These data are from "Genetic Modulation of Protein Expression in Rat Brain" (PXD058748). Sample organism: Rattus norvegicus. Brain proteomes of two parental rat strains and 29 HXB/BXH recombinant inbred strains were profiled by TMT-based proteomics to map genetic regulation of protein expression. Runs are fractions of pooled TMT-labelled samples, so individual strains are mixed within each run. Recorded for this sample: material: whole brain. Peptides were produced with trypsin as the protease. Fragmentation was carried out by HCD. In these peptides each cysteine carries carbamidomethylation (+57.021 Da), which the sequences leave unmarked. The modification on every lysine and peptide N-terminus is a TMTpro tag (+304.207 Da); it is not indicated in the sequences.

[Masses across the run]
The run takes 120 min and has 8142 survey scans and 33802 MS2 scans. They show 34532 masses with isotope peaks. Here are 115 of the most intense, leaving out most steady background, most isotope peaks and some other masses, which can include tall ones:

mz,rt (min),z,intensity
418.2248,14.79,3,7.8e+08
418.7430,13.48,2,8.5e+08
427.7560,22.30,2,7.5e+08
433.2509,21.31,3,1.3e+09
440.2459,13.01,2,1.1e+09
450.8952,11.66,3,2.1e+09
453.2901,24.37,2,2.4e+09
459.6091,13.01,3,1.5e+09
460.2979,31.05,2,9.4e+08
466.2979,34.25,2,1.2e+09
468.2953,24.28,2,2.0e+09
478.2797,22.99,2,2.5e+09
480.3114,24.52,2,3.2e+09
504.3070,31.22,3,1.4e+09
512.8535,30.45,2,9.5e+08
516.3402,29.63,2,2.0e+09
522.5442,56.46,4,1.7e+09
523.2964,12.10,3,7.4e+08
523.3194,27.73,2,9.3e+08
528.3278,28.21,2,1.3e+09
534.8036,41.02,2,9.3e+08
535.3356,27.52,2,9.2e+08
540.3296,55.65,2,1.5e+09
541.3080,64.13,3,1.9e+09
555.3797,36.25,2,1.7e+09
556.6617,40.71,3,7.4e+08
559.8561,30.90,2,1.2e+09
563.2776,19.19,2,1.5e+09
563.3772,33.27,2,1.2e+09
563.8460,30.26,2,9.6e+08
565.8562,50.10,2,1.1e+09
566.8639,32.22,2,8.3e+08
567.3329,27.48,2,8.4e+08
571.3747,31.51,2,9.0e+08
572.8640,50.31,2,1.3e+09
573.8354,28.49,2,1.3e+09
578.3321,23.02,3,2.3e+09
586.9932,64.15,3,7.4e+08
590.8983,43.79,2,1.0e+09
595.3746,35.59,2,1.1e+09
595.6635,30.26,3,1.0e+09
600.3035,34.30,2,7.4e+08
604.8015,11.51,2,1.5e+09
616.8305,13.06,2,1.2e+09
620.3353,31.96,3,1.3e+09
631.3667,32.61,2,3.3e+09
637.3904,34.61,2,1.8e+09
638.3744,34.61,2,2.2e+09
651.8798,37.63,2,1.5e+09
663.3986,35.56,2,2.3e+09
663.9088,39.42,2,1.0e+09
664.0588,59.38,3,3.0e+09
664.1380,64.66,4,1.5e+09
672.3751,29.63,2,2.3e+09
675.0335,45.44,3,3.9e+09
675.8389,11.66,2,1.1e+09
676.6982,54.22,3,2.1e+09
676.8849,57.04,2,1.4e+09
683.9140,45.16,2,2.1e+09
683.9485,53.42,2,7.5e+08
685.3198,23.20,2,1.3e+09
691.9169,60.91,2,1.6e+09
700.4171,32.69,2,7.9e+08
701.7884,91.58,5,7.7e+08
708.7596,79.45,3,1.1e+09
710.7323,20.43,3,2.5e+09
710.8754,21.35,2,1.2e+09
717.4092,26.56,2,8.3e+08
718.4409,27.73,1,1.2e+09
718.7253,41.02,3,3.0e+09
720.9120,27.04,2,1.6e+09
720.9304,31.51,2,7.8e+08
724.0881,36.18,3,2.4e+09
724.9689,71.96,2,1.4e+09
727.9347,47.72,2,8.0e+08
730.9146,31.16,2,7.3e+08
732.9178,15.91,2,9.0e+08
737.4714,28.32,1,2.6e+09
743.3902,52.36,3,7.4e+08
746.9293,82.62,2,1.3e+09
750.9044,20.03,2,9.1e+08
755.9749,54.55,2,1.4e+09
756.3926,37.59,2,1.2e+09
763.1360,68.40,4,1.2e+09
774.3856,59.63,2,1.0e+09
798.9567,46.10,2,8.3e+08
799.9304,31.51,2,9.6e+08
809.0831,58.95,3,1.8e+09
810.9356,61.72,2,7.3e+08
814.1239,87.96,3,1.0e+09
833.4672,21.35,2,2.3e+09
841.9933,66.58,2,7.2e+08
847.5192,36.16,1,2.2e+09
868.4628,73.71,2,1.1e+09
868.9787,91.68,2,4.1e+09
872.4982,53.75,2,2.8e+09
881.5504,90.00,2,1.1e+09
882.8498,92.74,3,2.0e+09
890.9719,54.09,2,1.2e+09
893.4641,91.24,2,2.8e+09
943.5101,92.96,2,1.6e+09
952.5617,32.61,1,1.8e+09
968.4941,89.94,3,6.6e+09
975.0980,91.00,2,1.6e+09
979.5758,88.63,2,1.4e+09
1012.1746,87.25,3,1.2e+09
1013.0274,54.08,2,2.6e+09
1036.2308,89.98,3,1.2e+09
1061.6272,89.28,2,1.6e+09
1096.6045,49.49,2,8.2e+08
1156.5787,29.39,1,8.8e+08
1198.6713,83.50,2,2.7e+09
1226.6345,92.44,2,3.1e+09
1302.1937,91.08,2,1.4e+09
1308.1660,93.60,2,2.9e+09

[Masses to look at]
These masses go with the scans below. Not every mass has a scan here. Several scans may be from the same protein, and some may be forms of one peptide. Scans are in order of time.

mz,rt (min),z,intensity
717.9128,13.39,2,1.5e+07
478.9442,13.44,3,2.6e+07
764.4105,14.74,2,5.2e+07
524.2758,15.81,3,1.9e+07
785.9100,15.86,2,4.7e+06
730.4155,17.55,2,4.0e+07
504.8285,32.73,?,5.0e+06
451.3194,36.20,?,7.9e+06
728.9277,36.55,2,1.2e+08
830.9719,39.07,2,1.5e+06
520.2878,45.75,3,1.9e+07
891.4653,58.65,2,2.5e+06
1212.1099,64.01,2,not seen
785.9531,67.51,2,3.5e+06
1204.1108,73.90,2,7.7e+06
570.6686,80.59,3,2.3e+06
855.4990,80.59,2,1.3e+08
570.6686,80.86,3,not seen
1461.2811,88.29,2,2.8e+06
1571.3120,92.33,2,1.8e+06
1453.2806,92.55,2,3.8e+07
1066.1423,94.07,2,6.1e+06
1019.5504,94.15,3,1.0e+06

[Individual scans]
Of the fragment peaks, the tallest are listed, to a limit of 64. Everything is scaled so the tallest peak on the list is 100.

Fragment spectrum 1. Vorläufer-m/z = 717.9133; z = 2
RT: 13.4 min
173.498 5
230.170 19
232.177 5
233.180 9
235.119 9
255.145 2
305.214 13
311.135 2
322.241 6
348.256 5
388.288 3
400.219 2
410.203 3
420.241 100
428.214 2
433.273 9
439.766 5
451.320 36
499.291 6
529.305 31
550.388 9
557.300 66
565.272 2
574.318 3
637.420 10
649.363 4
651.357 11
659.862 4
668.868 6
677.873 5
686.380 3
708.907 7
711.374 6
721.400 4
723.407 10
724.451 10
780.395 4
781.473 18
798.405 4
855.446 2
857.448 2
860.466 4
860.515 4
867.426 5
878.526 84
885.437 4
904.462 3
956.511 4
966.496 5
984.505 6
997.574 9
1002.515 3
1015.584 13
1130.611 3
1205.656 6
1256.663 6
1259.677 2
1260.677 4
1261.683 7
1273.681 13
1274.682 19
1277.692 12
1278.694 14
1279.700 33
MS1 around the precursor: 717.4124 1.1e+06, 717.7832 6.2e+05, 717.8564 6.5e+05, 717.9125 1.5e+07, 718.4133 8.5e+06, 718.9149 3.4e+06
Ranking:
  DHPGSSVK (prob. 99%)
Annotation:
* 420.241 = b1
* 878.526 = y6
* 557.300 = b2
* 451.320 = y1
* 529.305 = a2
* 781.473 = y5
* 305.214 = whole tag
* 1015.584 = y7
* 724.451 = y4
* 637.420 = y3
* 997.574 = y7-H2O
* 550.388 = y2
* 235.119 = int. HP
* 708.907 = parent-H2O 2+
* 499.291 = y7-H2O 2+
* 984.505 = b7
* 711.374 = b4
* 439.766 = y6 2+
* 966.496 = b7-H2O
* 867.426 = b6-H2O
* 885.437 = b6
* 956.511 = a7
* 780.395 = b5-H2O
* 798.405 = b5
* 860.515 = y6-H2O
* 428.214 = int. PGSSV
* 857.448 = a6

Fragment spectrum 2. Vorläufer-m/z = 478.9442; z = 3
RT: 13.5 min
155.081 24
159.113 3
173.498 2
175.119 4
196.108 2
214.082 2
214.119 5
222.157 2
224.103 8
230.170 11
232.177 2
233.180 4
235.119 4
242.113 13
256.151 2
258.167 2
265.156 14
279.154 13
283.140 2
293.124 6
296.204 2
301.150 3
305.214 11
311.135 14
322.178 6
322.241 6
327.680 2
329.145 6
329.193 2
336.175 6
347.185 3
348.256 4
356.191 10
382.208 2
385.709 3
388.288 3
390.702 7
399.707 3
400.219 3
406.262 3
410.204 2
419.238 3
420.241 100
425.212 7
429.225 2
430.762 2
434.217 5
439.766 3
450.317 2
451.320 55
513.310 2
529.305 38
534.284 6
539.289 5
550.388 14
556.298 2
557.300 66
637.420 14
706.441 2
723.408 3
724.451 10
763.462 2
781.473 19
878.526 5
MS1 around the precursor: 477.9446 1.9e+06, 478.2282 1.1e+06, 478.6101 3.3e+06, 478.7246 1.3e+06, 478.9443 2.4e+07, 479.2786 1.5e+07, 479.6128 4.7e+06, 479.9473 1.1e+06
Same neutral mass as scan 1, in a different charge state and at about the same time. Shared peaks include that scan's b2, y1, y2, y3, y4, y5, y6 and y6 2+.
Ranking:
  DHPGSSVK (prob. 99%)
Annotation:
* 420.241 = b1
* 557.300 = b2
* 451.320 = y1
* 529.305 = a2
* 155.081 = int. PG
* 781.473 = y5
* 550.388 = y2
* 637.420 = y3
* 242.113 = int. PGS
* 279.154 = b2 2+
* 305.214 = whole tag
* 356.191 = b4 2+
* 724.451 = y4
* 224.103 = int. PGS-H2O
* 390.702 = b5-H2O 2+
* 329.145 = int. PGSS
* 434.217 = b6-H2O 2+
* 878.526 = y6
* 539.289 = b2-H2O
* 235.119 = int. HP
* 439.766 = y6 2+
* 399.707 = b5 2+
* 347.185 = b4-H2O 2+
* 763.462 = y5-H2O
* 430.762 = y6-H2O 2+
* 327.680 = b3 2+
* 706.441 = y4-H2O

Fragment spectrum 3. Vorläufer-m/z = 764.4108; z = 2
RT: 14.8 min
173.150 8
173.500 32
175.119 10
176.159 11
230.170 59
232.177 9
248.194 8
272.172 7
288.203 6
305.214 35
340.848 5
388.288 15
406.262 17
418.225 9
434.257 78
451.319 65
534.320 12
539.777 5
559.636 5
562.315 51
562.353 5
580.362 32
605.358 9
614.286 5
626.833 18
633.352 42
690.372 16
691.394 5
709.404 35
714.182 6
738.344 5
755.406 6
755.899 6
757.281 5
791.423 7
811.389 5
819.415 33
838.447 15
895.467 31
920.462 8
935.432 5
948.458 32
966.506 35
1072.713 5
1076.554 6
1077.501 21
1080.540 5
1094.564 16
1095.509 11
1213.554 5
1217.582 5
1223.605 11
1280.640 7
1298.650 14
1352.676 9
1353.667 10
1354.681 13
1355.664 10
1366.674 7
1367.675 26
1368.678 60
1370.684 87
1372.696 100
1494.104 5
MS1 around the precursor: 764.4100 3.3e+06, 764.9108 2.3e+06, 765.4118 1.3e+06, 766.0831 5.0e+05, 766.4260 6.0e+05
Ranking:
  EQAGEEEK (prob. 99%)
Annotation:
* 434.257 = b1
* 451.319 = y1
* 562.315 = b2
* 633.352 = b3
* 709.404 = y3
* 966.506 = y6
* 305.214 = whole tag
* 819.415 = b5
* 948.458 = b6
* 580.362 = y2
* 895.467 = y5
* 1077.501 = b7
* 406.262 = a1
* 690.372 = b4
* 1094.564 = y7
* 838.447 = y4
* 534.320 = a2
* 605.358 = a3
* 920.462 = a6
* 791.423 = a5
* 755.899 = parent-NH3 2+
* 755.406 = parent-H2O 2+
* 1076.554 = y7-H2O
* 691.394 = y3-H2O
* 562.353 = y2-H2O

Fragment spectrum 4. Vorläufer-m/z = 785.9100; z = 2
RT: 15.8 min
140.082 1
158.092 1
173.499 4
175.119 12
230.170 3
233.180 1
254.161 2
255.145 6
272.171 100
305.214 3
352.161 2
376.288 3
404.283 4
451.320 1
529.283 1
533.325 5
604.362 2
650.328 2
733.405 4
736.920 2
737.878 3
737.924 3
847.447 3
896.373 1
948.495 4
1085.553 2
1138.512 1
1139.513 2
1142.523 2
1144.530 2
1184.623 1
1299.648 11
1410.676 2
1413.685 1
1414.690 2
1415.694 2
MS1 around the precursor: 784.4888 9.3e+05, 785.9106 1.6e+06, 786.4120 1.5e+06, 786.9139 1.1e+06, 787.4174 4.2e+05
Ranking:
  VEAENTHVDPR (prob. 99%)
Annotation:
* 272.171 = y2
* 175.119 = y1
* 1299.648 = b9
* 255.145 = y2-NH3
* 533.325 = b2
* 404.283 = b1
* 948.495 = b6
* 733.405 = b4
* 847.447 = b5
* 376.288 = a1
* 305.214 = whole tag
* 254.161 = y2-H2O
* 1085.553 = b7
* 604.362 = b3
* 650.328 = b9 2+
* 352.161 = int. HVD
* 1184.623 = b8
* 158.092 = y1-NH3

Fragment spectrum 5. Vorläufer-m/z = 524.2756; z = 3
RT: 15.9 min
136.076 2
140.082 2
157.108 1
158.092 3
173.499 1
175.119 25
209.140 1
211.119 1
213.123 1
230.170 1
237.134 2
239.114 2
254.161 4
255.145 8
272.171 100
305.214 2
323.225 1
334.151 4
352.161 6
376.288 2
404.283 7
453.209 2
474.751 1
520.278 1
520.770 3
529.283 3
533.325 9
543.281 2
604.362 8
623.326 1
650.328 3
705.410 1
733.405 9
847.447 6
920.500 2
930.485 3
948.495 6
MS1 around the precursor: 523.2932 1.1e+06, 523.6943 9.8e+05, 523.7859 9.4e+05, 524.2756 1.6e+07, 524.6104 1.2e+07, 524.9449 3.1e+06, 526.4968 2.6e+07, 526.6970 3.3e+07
The same neutral mass as scan 4, at another charge and at about the same time. Recurring here: that scan's b2, b3, b4, b5, b6, b9 2+, y1 and y2.
Ranking:
  VEAENTHVDPR (prob. 99%)
Annotation:
* 272.171 = y2
* 175.119 = y1
* 533.325 = b2
* 733.405 = b4
* 255.145 = y2-NH3
* 604.362 = b3
* 404.283 = b1
* 847.447 = b5
* 352.161 = int. HVD
* 948.495 = b6
* 254.161 = y2-H2O
* 930.485 = b6-H2O
* 650.328 = b9 2+
* 158.092 = y1-NH3
* 239.114 = int. TH
* 376.288 = a1
* 543.281 = b7 2+
* 237.134 = int. HV
* 453.209 = int. THVD
* 305.214 = whole tag
* 920.500 = a6
* 705.410 = a4
* 623.326 = y5
* 157.108 = y1-H2O
* 209.140 = int. HV-CO
* 211.119 = int. TH-CO

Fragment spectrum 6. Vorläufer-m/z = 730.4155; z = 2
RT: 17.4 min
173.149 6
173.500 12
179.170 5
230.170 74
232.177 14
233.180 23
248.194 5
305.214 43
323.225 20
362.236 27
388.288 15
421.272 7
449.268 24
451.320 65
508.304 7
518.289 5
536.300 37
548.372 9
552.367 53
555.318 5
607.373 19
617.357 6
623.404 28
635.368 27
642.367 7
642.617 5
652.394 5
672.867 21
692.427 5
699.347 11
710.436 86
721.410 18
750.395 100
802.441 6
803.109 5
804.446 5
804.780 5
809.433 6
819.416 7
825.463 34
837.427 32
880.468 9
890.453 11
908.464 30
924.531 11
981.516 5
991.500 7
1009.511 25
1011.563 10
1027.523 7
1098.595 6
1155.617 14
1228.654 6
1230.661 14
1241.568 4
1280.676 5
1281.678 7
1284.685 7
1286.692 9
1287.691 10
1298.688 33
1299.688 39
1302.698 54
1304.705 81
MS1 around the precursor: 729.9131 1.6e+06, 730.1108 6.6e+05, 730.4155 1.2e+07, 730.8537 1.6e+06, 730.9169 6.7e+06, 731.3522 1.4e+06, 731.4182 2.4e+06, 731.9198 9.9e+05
Ranking:
  GSSVDSATK (prob. 99%)
Annotation:
* 750.395 = b5
* 710.436 = y4
* 451.320 = y1
* 552.367 = y2
* 305.214 = whole tag
* 536.300 = b3
* 825.463 = y5
* 837.427 = b6
* 908.464 = b7
* 623.404 = y3
* 635.368 = b4
* 362.236 = b1
* 1009.511 = b8
* 449.268 = b2
* 607.373 = a4
* 721.410 = parent-H2O 2+
* 924.531 = y6
* 890.453 = b7-H2O
* 1011.563 = y7
* 880.468 = a7
* 991.500 = b8-H2O
* 421.272 = a2
* 508.304 = a3
* 819.416 = b6-H2O
* 617.357 = b4-H2O
* 1098.595 = y8
* 809.433 = a6
* 518.289 = b3-H2O
* 692.427 = y4-H2O
* 981.516 = a8

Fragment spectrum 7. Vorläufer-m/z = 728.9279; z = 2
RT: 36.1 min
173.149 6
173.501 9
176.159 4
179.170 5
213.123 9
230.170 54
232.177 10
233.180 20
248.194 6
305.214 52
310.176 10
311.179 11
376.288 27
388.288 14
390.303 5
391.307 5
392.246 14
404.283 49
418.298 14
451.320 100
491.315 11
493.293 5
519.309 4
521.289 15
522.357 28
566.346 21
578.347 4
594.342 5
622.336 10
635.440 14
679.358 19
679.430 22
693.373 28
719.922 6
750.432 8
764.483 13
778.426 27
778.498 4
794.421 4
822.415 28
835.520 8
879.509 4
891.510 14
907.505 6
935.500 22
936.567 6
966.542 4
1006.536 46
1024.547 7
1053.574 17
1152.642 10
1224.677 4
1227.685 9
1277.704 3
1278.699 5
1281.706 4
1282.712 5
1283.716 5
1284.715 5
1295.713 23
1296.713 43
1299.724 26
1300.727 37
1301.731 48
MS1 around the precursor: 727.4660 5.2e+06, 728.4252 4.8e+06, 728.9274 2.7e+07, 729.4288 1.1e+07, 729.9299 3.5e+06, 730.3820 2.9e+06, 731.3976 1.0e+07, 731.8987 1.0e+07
Ranking:
  SETGVLDK (prob. 99%)
Annotation:
* 451.320 = y1
* 305.214 = whole tag
* 1006.536 = b7
* 778.426 = b5
* 679.430 = y3
* 566.346 = y2
* 679.358 = b4
* 521.289 = b2
* 891.510 = b6
* 392.246 = b1
* 622.336 = b3
* 750.432 = a5
* 835.520 = y5
* 936.567 = y6
* 719.922 = parent-H2O 2+
* 493.293 = a2
* 594.342 = a3
* 778.498 = y4

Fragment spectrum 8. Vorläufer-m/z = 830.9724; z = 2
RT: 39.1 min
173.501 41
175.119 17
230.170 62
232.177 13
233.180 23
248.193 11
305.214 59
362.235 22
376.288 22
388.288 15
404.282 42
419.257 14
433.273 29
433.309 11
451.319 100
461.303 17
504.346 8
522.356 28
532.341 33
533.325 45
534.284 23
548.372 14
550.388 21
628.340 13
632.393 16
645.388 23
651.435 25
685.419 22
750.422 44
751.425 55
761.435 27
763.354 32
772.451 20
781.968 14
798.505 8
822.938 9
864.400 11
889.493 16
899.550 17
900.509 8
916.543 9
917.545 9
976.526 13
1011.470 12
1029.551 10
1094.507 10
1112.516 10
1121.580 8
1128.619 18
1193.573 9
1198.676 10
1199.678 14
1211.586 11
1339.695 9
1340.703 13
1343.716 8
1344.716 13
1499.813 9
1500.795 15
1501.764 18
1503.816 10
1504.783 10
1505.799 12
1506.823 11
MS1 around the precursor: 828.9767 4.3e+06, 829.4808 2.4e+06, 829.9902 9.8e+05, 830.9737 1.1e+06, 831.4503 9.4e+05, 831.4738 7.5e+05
Ranking:
  VEVEQSYAK (prob. 99%)
Annotation:
* 451.319 = y1
* 305.214 = whole tag
* 533.325 = b2
* 404.282 = b1
* 522.356 = y2
* 761.435 = b4
* 685.419 = y3
* 376.288 = a1
* 772.451 = y4
* 1128.619 = y7
* 889.493 = b5
* 632.393 = b3
* 976.526 = b6
* 433.309 = y1-H2O
* 1029.551 = y6
* 504.346 = y2-H2O
* 1121.580 = b7-H2O
* 900.509 = y5
Probably mixed in: NDNDTFTVK, 2+, precursor 831.45. Ions: b2 534.284, y2 550.388, y3 651.435, b4 763.354, y4 798.505, b5 864.400, y5 899.550, b6 1011.470, b7 1112.516, b8 1211.586

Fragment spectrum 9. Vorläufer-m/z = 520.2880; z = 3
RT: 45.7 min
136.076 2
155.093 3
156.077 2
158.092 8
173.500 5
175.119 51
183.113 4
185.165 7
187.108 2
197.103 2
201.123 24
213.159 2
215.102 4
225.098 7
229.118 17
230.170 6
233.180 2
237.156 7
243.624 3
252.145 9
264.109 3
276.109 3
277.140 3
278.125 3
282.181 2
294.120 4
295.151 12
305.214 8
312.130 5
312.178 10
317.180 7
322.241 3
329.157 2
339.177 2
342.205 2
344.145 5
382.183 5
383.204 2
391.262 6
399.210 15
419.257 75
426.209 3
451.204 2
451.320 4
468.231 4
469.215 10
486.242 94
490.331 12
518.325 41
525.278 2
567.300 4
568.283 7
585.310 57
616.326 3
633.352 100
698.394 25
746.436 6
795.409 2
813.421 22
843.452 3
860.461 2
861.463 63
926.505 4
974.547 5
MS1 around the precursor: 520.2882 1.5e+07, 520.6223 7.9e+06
Ranking:
  NVDLDLVSSHR (prob. 99%)
Annotation:
* 633.352 = b3
* 486.242 = y4
* 419.257 = b1
* 861.463 = b5
* 585.310 = y5
* 175.119 = y1
* 518.325 = b2
* 698.394 = y6
* 201.123 = int. DL-CO
* 813.421 = y7
* 229.118 = int. DL
* 399.210 = y3
* 295.151 = y2-NH3
* 490.331 = a2
* 469.215 = y4-NH3
* 312.178 = y2
* 158.092 = y1-NH3
* 305.214 = whole tag
* 225.098 = int. SH
* 185.165 = int. LV-CO
* 568.283 = y5-NH3
* 746.436 = b4
* 391.262 = a1
* 344.145 = int. DLD
* 312.130 = int. SSH
* 382.183 = y3-NH3
* 974.547 = b6
* 926.505 = y8
* 294.120 = int. SSH-H2O
* 468.231 = y4-H2O
* 215.102 = int. VD
* 567.300 = y5-H2O
* 243.624 = y4 2+
* 616.326 = b3-NH3
* 843.452 = b5-H2O
* 795.409 = y7-H2O
* 187.108 = int. VS
* 342.205 = int. LDL
* 197.103 = int. SH-CO
* 213.159 = int. LV

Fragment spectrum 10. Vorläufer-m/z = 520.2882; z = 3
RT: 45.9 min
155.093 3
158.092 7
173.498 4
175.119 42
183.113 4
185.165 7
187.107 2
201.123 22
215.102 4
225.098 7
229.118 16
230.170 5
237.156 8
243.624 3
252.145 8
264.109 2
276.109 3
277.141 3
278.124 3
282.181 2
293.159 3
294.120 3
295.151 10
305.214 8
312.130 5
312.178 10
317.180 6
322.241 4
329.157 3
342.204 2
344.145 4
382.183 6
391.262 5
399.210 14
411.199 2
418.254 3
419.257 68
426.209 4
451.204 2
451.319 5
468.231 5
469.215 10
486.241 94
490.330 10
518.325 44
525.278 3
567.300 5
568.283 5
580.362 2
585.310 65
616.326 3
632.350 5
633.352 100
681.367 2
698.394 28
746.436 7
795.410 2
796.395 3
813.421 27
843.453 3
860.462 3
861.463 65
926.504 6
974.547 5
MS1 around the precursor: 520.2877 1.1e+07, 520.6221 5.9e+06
Same precursor as scan 9 and at about the same time. The peaks in common include that scan's y2, y3, y4, y4 2+, y5, y6, y7 and y8.
Ranking:
  NVDLDLVSSHR (prob. 99%)
Annotation:
* 633.352 = b3
* 486.241 = y4
* 419.257 = b1
* 585.310 = y5
* 861.463 = b5
* 518.325 = b2
* 175.119 = y1
* 698.394 = y6
* 813.421 = y7
* 201.123 = int. DL-CO
* 229.118 = int. DL
* 399.210 = y3
* 295.151 = y2-NH3
* 469.215 = y4-NH3
* 312.178 = y2
* 490.330 = a2
* 305.214 = whole tag
* 746.436 = b4
* 158.092 = y1-NH3
* 225.098 = int. SH
* 382.183 = y3-NH3
* 926.504 = y8
* 974.547 = b6
* 568.283 = y5-NH3
* 567.300 = y5-H2O
* 391.262 = a1
* 468.231 = y4-H2O
* 312.130 = int. SSH
* 344.145 = int. DLD
* 215.102 = int. VD
* 616.326 = b3-NH3
* 293.159 = y5 2+
* 243.624 = y4 2+
* 294.120 = int. SSH-H2O
* 843.453 = b5-H2O
* 796.395 = y7-NH3
* 795.410 = y7-H2O
* 681.367 = y6-NH3
* 411.199 = int. VSSH
* 187.107 = int. VS
* 342.204 = int. LDL

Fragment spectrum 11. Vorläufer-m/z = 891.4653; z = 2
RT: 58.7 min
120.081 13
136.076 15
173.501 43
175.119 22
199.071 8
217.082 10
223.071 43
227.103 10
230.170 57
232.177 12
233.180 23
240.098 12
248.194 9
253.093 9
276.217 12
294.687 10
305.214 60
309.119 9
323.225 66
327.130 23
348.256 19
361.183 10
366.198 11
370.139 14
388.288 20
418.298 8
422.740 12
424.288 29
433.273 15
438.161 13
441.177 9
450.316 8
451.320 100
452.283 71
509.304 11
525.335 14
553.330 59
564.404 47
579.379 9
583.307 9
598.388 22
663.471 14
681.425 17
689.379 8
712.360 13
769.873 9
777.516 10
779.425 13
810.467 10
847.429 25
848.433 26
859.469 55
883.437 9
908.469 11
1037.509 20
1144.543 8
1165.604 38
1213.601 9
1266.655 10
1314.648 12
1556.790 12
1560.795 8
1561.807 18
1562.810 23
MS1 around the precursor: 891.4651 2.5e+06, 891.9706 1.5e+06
Ranking:
  FTPEEEM[Oxidation]FK (prob. 99%)
Annotation:
* 451.320 = y1
* 452.283 = b1
* 305.214 = whole tag
* 553.330 = b2
* 859.469 = parent-CH4SO 2+
* 1165.604 = y7-CH4SO
* 424.288 = a1
* 598.388 = y2
* 1037.509 = b6
* 681.425 = y3-CH4SO
* 525.335 = a2
* 779.425 = b4
* 120.081 = immonium F
* 908.469 = b5
* 810.467 = y4-CH4SO
* 1266.655 = y8-CH4SO

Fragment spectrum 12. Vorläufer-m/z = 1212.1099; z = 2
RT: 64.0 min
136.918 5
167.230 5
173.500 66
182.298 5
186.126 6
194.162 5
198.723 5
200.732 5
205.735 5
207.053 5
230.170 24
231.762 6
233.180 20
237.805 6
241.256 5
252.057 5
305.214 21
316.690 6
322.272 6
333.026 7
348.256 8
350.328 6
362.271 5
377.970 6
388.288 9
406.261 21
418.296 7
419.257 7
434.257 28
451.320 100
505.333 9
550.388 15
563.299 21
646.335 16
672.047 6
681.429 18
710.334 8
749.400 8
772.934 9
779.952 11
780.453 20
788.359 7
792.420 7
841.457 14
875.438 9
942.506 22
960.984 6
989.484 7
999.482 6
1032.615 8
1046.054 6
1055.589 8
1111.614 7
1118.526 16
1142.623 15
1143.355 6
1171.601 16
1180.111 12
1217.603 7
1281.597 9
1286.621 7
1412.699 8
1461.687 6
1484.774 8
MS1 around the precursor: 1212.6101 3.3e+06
Ranking:
  EEM[Oxidation]TQNEVSITCMVK (prob. 99%)
Annotation:
* 451.320 = y1
* 434.257 = b1
* 942.506 = y5
* 406.261 = a1
* 563.299 = b2
* 305.214 = whole tag
* 681.429 = y3
* 646.335 = b3-CH4SO
* 1118.526 = b7-CH4SO
* 1142.623 = y7
* 550.388 = y2
* 841.457 = y4
* 1180.111 = parent-CH4SO 2+
* 1281.597 = b8
* 875.438 = b5-CH4SO
* 1055.589 = y6
* 710.334 = b3
* 1484.774 = y10
* 1217.603 = b8-CH4SO
* 989.484 = b6-CH4SO

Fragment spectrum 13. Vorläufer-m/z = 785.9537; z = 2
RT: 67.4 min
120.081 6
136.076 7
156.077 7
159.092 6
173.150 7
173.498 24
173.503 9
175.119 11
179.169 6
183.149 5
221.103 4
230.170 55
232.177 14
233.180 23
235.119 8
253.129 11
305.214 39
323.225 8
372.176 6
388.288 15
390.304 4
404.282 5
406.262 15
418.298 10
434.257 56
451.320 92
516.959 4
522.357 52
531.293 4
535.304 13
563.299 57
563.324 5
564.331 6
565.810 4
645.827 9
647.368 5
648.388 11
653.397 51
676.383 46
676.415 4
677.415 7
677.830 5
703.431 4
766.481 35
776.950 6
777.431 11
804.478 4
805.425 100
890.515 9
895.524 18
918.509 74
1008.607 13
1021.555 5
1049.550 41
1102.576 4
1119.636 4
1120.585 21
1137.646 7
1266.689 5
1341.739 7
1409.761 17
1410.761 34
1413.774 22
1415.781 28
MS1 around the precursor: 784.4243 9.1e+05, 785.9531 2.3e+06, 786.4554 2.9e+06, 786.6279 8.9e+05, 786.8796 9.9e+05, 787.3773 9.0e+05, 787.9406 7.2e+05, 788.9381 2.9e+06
Ranking:
  EELELMAK (prob. 99%)
Annotation:
* 805.425 = b4
* 451.320 = y1
* 918.509 = b5
* 563.299 = b2
* 434.257 = b1
* 522.357 = y2
* 653.397 = y3
* 676.383 = b3
* 1049.550 = b6
* 305.214 = whole tag
* 766.481 = y4
* 1120.585 = b7
* 895.524 = y5
* 406.262 = a1
* 1008.607 = y6
* 535.304 = a2
* 777.431 = a4
* 648.388 = a3
* 890.515 = a5
* 1137.646 = y7
* 372.176 = int. ELE
* 776.950 = parent-H2O 2+
* 1021.555 = a6
* 1119.636 = y7-H2O
* 1102.576 = b7-H2O

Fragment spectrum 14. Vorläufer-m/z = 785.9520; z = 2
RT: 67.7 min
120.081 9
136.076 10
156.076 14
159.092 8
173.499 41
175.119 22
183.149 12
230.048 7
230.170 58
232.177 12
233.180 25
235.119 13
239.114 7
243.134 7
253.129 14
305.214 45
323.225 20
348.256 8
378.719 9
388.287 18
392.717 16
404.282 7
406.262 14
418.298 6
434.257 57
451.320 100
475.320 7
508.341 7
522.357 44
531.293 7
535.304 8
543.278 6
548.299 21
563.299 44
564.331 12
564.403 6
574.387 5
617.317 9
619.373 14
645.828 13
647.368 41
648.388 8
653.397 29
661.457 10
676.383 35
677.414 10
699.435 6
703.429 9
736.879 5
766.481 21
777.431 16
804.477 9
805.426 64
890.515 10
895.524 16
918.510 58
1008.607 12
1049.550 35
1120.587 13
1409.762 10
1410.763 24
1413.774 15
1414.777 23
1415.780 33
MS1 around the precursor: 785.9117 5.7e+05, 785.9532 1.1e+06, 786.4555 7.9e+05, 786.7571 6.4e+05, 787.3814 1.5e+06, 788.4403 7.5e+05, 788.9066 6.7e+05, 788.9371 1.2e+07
The same precursor as scan 13 and at about the same time. Shared peaks include that scan's b6, b7, y1, y2, y3, y4, y5 and y6.
Ranking:
  EELELMAK (prob. 99%)
Annotation:
* 451.320 = y1
* 805.426 = b4
* 918.510 = b5
* 434.257 = b1
* 305.214 = whole tag
* 522.357 = y2
* 563.299 = b2
* 1049.550 = b6
* 676.383 = b3
* 653.397 = y3
* 766.481 = y4
* 895.524 = y5
* 777.431 = a4
* 406.262 = a1
* 1120.587 = b7
* 1008.607 = y6
* 890.515 = a5
* 535.304 = a2
* 648.388 = a3
* 243.134 = int. EL

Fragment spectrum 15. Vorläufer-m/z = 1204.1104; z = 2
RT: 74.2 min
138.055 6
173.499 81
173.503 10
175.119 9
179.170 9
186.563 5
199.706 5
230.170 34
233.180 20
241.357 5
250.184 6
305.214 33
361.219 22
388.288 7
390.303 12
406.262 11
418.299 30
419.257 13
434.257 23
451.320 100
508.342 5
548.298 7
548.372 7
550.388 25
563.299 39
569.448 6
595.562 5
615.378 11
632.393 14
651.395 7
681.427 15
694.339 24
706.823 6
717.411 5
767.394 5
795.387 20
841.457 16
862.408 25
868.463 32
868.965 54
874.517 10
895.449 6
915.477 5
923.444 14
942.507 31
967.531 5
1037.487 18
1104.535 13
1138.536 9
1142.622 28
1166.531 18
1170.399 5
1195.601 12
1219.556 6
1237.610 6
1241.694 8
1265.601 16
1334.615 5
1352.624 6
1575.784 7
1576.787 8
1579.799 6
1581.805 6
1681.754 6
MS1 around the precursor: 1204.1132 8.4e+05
Compared with scan 12, the neutral mass is about 16.00 Da lighter. Recurring here: that scan's b1, b2, y1, y2, y3, y4, y5 and y7. Moved by the same mass: that scan's b3 to 694.339, b8 to 1265.601.
Ranking:
  EEMTQNEVSITCMVK (prob. 99%)
Annotation:
* 451.320 = y1
* 563.299 = b2
* 305.214 = whole tag
* 942.507 = y5
* 1142.622 = y7
* 550.388 = y2
* 694.339 = b3
* 434.257 = b1
* 795.387 = b4
* 1166.531 = b7
* 1037.487 = b6
* 841.457 = y4
* 1265.601 = b8
* 681.427 = y3
* 923.444 = b5
* 1195.601 = parent-NH3 2+
* 406.262 = a1
* 1138.536 = a7
* 1241.694 = y8
* 1352.624 = b9
* 1237.610 = a8
* 895.449 = a5
* 1334.615 = b9-H2O
* 767.394 = a4

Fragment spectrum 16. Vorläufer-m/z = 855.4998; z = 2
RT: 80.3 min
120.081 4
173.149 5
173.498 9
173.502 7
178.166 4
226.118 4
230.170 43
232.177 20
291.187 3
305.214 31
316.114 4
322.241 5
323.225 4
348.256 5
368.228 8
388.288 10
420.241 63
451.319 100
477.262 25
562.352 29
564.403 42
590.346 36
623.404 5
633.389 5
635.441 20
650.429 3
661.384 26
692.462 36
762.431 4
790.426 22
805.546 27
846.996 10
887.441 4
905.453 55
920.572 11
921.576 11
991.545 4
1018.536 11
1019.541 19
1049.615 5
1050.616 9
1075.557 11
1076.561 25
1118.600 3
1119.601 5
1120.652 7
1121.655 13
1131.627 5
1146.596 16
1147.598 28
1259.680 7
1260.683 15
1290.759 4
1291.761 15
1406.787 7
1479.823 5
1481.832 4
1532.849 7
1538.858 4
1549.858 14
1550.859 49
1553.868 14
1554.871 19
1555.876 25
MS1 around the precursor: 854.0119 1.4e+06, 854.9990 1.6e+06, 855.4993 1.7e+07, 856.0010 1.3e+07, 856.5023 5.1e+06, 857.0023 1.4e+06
Ranking:
  DGLAEDLGALK (prob. 99%)
Annotation:
* 451.319 = y1
* 420.241 = b1
* 905.453 = b6
* 564.403 = y2
* 590.346 = b3
* 692.462 = y4
* 305.214 = whole tag
* 562.352 = a3
* 805.546 = y5
* 661.384 = b4
* 477.262 = b2
* 790.426 = b5
* 635.441 = y3
* 1146.596 = b9
* 921.576 = y6 M+1
* 920.572 = y6
* 1018.536 = b7
* 1075.557 = b8
* 1259.680 = b10
* 1120.652 = y8
* 1049.615 = y7
* 633.389 = a4
* 1119.601 = a9 M+1
* 1290.759 = y10
* 762.431 = a5
* 316.114 = int. AED
* 887.441 = b6-H2O
* 1118.600 = a9

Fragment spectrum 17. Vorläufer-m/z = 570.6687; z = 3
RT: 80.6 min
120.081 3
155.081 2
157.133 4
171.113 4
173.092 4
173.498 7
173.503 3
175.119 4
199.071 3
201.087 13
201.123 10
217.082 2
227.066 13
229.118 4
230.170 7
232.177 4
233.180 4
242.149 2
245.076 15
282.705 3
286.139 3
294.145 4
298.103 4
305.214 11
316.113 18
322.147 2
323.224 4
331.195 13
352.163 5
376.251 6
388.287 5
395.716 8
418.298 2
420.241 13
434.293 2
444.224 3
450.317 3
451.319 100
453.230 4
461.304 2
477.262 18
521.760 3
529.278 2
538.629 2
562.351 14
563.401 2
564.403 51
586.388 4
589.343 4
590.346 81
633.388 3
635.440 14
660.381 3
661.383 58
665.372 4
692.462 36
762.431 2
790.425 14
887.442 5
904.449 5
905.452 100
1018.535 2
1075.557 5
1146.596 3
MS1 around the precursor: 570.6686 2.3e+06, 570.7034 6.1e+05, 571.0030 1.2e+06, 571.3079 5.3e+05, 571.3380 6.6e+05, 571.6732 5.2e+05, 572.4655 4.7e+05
Same neutral mass as scan 16, in a different charge state and at about the same time. Recurring here: scan 16's b6, b7, b8, b9, y1, y2, y3 and y4.
Ranking:
  DGLAEDLGALK (prob. 99%)
Annotation:
* 451.319 = y1
* 905.452 = b6
* 590.346 = b3
* 661.383 = b4
* 564.403 = y2
* 692.462 = y4
* 316.113 = int. AED
* 477.262 = b2
* 245.076 = int. ED
* 635.440 = y3
* 562.351 = a3
* 790.425 = b5
* 227.066 = int. ED-H2O
* 201.087 = int. AE
* 420.241 = b1
* 305.214 = whole tag
* 201.123 = int. DL-CO
* 887.442 = b6-H2O
* 1075.557 = b8
* 298.103 = int. AED-H2O
* 229.118 = int. DL
* 173.092 = int. AE-CO
* 171.113 = int. GL
* 286.139 = int. DLG
* 1146.596 = b9
* 633.388 = a4
* 282.705 = y2 2+
* 1018.535 = b7
* 242.149 = int. GLA
* 762.431 = a5
* 217.082 = int. ED-CO
* 434.293 = y1-NH3

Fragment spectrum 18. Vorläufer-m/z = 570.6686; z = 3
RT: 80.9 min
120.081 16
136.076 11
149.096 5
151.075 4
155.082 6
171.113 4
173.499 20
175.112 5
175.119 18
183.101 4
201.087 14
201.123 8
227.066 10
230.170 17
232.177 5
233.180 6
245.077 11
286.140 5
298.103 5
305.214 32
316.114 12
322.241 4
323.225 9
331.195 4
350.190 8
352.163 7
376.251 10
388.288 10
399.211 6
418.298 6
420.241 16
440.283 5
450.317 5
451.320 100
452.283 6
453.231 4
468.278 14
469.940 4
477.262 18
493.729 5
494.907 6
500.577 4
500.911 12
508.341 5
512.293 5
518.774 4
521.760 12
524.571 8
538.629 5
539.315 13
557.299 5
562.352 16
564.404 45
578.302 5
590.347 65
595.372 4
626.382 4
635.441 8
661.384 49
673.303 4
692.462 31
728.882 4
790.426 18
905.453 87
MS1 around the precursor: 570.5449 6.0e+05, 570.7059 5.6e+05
Same precursor as scan 17 and at about the same time. Recurring here: scan 17's b3, b4, b5, b6, y1, y2, y3 and y4.
Ranking:
  DGLAEDLGALK (prob. 99%)
Annotation:
* 451.320 = y1
* 905.453 = b6
* 590.347 = b3
* 661.384 = b4
* 564.404 = y2
* 305.214 = whole tag
* 692.462 = y4
* 477.262 = b2
* 790.426 = b5
* 420.241 = b1
* 562.352 = a3
* 201.087 = int. AE
* 316.114 = int. AED
* 245.077 = int. ED
* 227.066 = int. ED-H2O
* 635.441 = y3
* 298.103 = int. AED-H2O
* 286.140 = int. DLG
* 171.113 = int. GL

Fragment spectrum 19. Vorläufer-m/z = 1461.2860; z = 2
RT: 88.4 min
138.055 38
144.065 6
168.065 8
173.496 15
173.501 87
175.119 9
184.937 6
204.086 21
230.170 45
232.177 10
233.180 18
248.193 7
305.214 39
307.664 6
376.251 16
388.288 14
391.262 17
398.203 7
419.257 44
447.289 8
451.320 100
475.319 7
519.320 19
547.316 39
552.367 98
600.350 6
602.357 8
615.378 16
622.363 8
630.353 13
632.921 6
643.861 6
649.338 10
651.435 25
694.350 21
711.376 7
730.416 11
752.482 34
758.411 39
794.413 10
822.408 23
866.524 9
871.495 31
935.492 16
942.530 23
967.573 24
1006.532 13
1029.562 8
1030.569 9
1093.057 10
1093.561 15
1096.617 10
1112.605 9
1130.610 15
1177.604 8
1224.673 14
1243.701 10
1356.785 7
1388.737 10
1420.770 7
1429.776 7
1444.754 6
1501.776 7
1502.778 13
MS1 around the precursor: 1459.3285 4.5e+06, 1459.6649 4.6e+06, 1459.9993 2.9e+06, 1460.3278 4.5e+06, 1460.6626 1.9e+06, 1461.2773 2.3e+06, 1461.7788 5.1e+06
Ranking:
  NQM[Oxidation]QIASTLLNYGAETNTVTK (prob. 90%)
Annotation:
* 451.320 = y1
* 552.367 = y2
* 419.257 = b1
* 547.316 = b2
* 305.214 = whole tag
* 758.411 = b4-CH4SO
* 752.482 = y4
* 871.495 = b5-CH4SO
* 651.435 = y3
* 967.573 = y6
* 822.408 = b4
* 942.530 = b6-CH4SO
* 694.350 = b3
* 519.320 = a2
* 391.262 = a1
* 935.492 = b5
* 1093.561 = b7
* 1130.610 = b8-CH4SO
* 1224.673 = y9
* 630.353 = b3-CH4SO
* 1006.532 = b6
* 1096.617 = y7
* 794.413 = a4
* 1243.701 = b9-CH4SO
* 866.524 = y5
* 1030.569 = b7-CH4SO M+1
* 1029.562 = b7-CH4SO
* 1420.770 = b10
* 1501.776 = y11
* 1356.785 = b10-CH4SO

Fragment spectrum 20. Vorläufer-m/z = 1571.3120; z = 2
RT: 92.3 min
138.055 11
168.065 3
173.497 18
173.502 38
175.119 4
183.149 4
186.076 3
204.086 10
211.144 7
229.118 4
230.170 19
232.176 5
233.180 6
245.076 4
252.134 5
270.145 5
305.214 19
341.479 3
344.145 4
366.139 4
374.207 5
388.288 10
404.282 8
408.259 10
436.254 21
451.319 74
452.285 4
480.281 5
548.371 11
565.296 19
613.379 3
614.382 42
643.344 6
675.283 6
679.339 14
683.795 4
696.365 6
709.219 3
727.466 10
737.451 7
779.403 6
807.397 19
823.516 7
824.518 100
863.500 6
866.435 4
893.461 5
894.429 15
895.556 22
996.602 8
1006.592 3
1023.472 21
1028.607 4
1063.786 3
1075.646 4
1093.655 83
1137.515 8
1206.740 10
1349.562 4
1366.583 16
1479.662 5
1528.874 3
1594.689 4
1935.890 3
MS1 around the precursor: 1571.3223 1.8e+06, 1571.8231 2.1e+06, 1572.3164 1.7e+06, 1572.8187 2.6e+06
Ranking:
  MENQSENNDIDEVIIPTAPLYK (prob. 99%)
Annotation:
* 824.518 = y4
* 1093.655 = y7
* 451.319 = y1
* 614.382 = y2
* 895.556 = y5
* 436.254 = b1
* 1023.472 = b6
* 807.397 = b4
* 305.214 = whole tag
* 565.296 = b2
* 1366.583 = b9
* 894.429 = b5
* 679.339 = b3
* 727.466 = y3
* 408.259 = a1
* 1206.740 = y8
* 996.602 = y6
* 1137.515 = b7
* 211.144 = int. IP
* 643.344 = int. PTAPLY
* 779.403 = a4
* 480.281 = int. PTAPL
* 252.134 = int. PTA-H2O
* 374.207 = int. PLY
* 270.145 = int. PTA
* 1479.662 = b10
* 245.076 = int. DE
* 344.145 = int. DID
* 1075.646 = y7-H2O
* 1349.562 = b9-NH3
* 183.149 = int. IP-CO
* 229.118 = int. DI
* 866.435 = a5
* 1594.689 = b11
* 1935.890 = b14

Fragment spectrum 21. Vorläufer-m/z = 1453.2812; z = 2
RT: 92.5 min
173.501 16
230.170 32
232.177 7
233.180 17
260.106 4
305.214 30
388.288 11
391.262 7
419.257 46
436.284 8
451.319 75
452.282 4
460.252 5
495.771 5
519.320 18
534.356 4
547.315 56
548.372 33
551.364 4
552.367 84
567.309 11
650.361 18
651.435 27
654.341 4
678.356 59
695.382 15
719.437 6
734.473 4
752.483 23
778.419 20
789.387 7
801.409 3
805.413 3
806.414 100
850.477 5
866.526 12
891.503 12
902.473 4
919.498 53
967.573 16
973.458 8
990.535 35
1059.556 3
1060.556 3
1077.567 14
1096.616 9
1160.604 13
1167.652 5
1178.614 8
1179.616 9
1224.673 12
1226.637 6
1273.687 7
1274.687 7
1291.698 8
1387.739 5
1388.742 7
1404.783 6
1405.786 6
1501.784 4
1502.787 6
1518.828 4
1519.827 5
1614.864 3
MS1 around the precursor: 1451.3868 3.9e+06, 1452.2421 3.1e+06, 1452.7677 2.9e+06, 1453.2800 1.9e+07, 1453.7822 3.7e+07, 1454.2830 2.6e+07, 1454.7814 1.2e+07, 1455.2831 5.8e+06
Against scan 19, the neutral mass is about 16.01 Da lighter. Shared peaks include scan 19's y2, y3, y4, y5, y6, y7, y9 and y11. Moved by the same mass: that scan's b3 to 678.356, b4 to 806.414, b5 to 919.498, b6 to 990.535, b7 to 1077.567.
Ranking:
  NQMQIASTLLNYGAETNTVTK (prob. 99%)
Annotation:
* 806.414 = b4
* 552.367 = y2
* 451.319 = y1
* 678.356 = b3
* 547.315 = b2
* 919.498 = b5
* 419.257 = b1
* 990.535 = b6
* 305.214 = whole tag
* 651.435 = y3
* 752.483 = y4
* 778.419 = a4
* 650.361 = a3
* 519.320 = a2
* 967.573 = y6
* 1077.567 = b7
* 1160.604 = b8-H2O
* 891.503 = a5
* 866.526 = y5
* 1224.673 = y9
* 1179.616 = b8 M+1
* 1096.616 = y7
* 1178.614 = b8
* 1291.698 = b9
* 1274.687 = b9-H2O M+1
* 789.387 = b4-NH3
* 1273.687 = b9-H2O
* 391.262 = a1
* 1388.742 = y10 M+1
* 1405.786 = b10 M+1
* 1502.787 = y11 M+1
* 1404.783 = b10
* 1387.739 = y10
* 1167.652 = y8
* 1519.827 = b11 M+1
* 734.473 = y4-H2O
* 1501.784 = y11
* 902.473 = b5-NH3
* 1518.828 = b11
* 534.356 = y2-H2O
* 260.106 = int. QM
* 1614.864 = y12
* 1060.556 = b7-H2O M+1
* 1059.556 = b7-H2O

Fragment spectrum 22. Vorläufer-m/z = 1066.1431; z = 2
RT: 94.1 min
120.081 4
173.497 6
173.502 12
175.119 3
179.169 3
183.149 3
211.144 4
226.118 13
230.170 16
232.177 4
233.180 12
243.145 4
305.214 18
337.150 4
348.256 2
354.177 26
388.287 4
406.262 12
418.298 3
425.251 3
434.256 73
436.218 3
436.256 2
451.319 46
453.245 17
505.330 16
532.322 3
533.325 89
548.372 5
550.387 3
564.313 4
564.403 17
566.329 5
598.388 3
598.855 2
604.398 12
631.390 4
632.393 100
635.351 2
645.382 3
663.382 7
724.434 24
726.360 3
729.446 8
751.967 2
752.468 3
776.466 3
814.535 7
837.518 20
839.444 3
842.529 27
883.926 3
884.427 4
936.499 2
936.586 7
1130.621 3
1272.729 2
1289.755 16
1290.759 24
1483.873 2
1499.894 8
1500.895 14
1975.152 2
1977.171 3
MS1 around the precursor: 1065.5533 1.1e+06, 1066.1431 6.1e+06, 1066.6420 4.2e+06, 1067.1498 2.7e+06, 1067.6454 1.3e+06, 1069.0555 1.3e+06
Ranking:
  EVVPLPQQVLCLK (prob. 99%)
Annotation:
* 632.393 = b3
* 533.325 = b2
* 434.256 = b1
* 451.319 = y1
* 842.529 = b5
* 354.177 = int. PQQ
* 1290.759 = y8 M+1
* 724.434 = y3
* 837.518 = y4
* 305.214 = whole tag
* 564.403 = y2
* 453.245 = int. PQQV
* 1289.755 = y8
* 505.330 = a2
* 1500.895 = y10 M+1
* 226.118 = int. PQ
* 604.398 = a3
* 406.262 = a1
* 729.446 = b4
* 1499.894 = y10
* 936.586 = y5
* 814.535 = a5
* 663.382 = int. PLPQQV
* 566.329 = int. PQQVL
* 564.313 = int. PLPQQ
* 211.144 = int. PL
* 726.360 = int. PQQVLC
* 645.382 = y8 2+
* 183.149 = int. PL-CO
* 436.256 = int. PLPQ
* 1272.729 = y8-NH3

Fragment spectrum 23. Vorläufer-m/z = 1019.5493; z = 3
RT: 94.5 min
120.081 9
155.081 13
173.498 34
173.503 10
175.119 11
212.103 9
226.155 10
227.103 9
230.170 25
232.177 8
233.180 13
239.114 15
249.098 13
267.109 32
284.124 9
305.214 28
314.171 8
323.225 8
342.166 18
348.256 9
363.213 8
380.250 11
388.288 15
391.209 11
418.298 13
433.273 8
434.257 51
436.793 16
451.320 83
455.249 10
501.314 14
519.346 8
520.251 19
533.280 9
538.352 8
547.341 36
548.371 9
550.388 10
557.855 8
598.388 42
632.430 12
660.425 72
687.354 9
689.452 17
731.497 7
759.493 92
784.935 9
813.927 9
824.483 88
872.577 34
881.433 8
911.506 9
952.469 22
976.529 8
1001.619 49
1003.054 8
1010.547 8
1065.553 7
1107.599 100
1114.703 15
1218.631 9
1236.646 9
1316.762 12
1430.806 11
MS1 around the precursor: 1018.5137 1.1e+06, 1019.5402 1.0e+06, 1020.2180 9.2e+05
Ranking:
  ELLVIELSDNPGVHEPGEPEFK (prob. 99%)
Annotation:
* 1107.599 = y7
* 759.493 = b4
* 824.483 = y4
* 451.320 = y1
* 660.425 = b3
* 434.257 = b1
* 1001.619 = b6
* 598.388 = y2
* 547.341 = b2
* 872.577 = b5
* 267.109 = int. HE
* 305.214 = whole tag
* 520.251 = int. PGVHE
* 239.114 = int. HE-CO
* 1114.703 = b7
* 249.098 = int. HE-H2O
* 155.081 = int. PG
* 1316.762 = b9
* 632.430 = a3
* 391.209 = int. PGVH
* 1430.806 = b10
* 284.124 = int. EPG
* 120.081 = immonium F
* 1218.631 = y8-H2O
* 227.103 = int. EP
* 1236.646 = y8
* 687.354 = y9 2+
* 212.103 = int. NP
* 813.927 = y12 2+
* 1010.547 = y6
* 519.346 = a2
* 731.497 = a4

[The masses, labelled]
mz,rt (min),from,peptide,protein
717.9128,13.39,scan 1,DHPGSSVK,Scn2a
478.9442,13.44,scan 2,DHPGSSVK,Scn2a
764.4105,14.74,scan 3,EQAGEEEK,Scn2a
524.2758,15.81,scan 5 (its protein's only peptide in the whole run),VEAENTHVDPR,Cdh10 (rests on one peptide)
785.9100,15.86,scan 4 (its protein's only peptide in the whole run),VEAENTHVDPR,Cdh10 (rests on one peptide)
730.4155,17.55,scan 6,GSSVDSATK,Ank2
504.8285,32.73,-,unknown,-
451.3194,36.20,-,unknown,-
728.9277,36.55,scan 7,SETGVLDK,Lrrc8a
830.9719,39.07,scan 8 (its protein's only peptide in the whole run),VEVEQSYAK,Trip10 (rests on one peptide)
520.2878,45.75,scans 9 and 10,NVDLDLVSSHR,Herc1
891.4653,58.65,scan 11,FTPEEEM[Oxidation]FK,Ank2
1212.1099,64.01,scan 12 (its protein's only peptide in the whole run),EEM[Oxidation]TQNEVSITCMVK,Ig gamma-1 chain C region (P20759) (rests on one peptide)
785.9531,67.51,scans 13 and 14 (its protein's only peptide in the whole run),EELELMAK,Pde4dip (rests on one peptide)
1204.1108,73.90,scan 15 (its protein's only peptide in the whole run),EEMTQNEVSITCMVK,Ig gamma-1 chain C region (P20759) (rests on one peptide)
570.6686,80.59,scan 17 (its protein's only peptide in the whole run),DGLAEDLGALK,Prph (rests on one peptide)
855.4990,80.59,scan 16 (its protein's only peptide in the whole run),DGLAEDLGALK,Prph (rests on one peptide)
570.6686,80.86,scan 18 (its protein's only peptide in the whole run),DGLAEDLGALK,Prph (rests on one peptide)
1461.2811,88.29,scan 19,NQM[Oxidation]QIASTLLNYGAETNTVTK,Ank2
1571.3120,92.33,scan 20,MENQSENNDIDEVIIPTAPLYK,Tsg101
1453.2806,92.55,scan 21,NQMQIASTLLNYGAETNTVTK,Ank2
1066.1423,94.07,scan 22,EVVPLPQQVLCLK,Herc1
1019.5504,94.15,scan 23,ELLVIELSDNPGVHEPGEPEFK,Cpe

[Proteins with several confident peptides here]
- Scans 1, 2 and 3: 2 peptides of Sodium channel protein type 2 subunit alpha (Scn2a, P04775). These scans cover residues 512-519 and 1736-1743 of its 2005 residues.
- Scans 6, 11, 19 and 21: 3 peptides of Ankyrin 2 (Ank2, F1M5N3). These scans cover residues 83-91, 636-656 and 2542-2550 of its 4017 residues.
- Scans 9, 10 and 22: 2 peptides of HECT and RLD domain containing E3 ubiquitin protein ligase family member 1 (Herc1, A0A0G2JTT6). These scans cover residues 46-58 and 1533-1543 of its 4869 residues.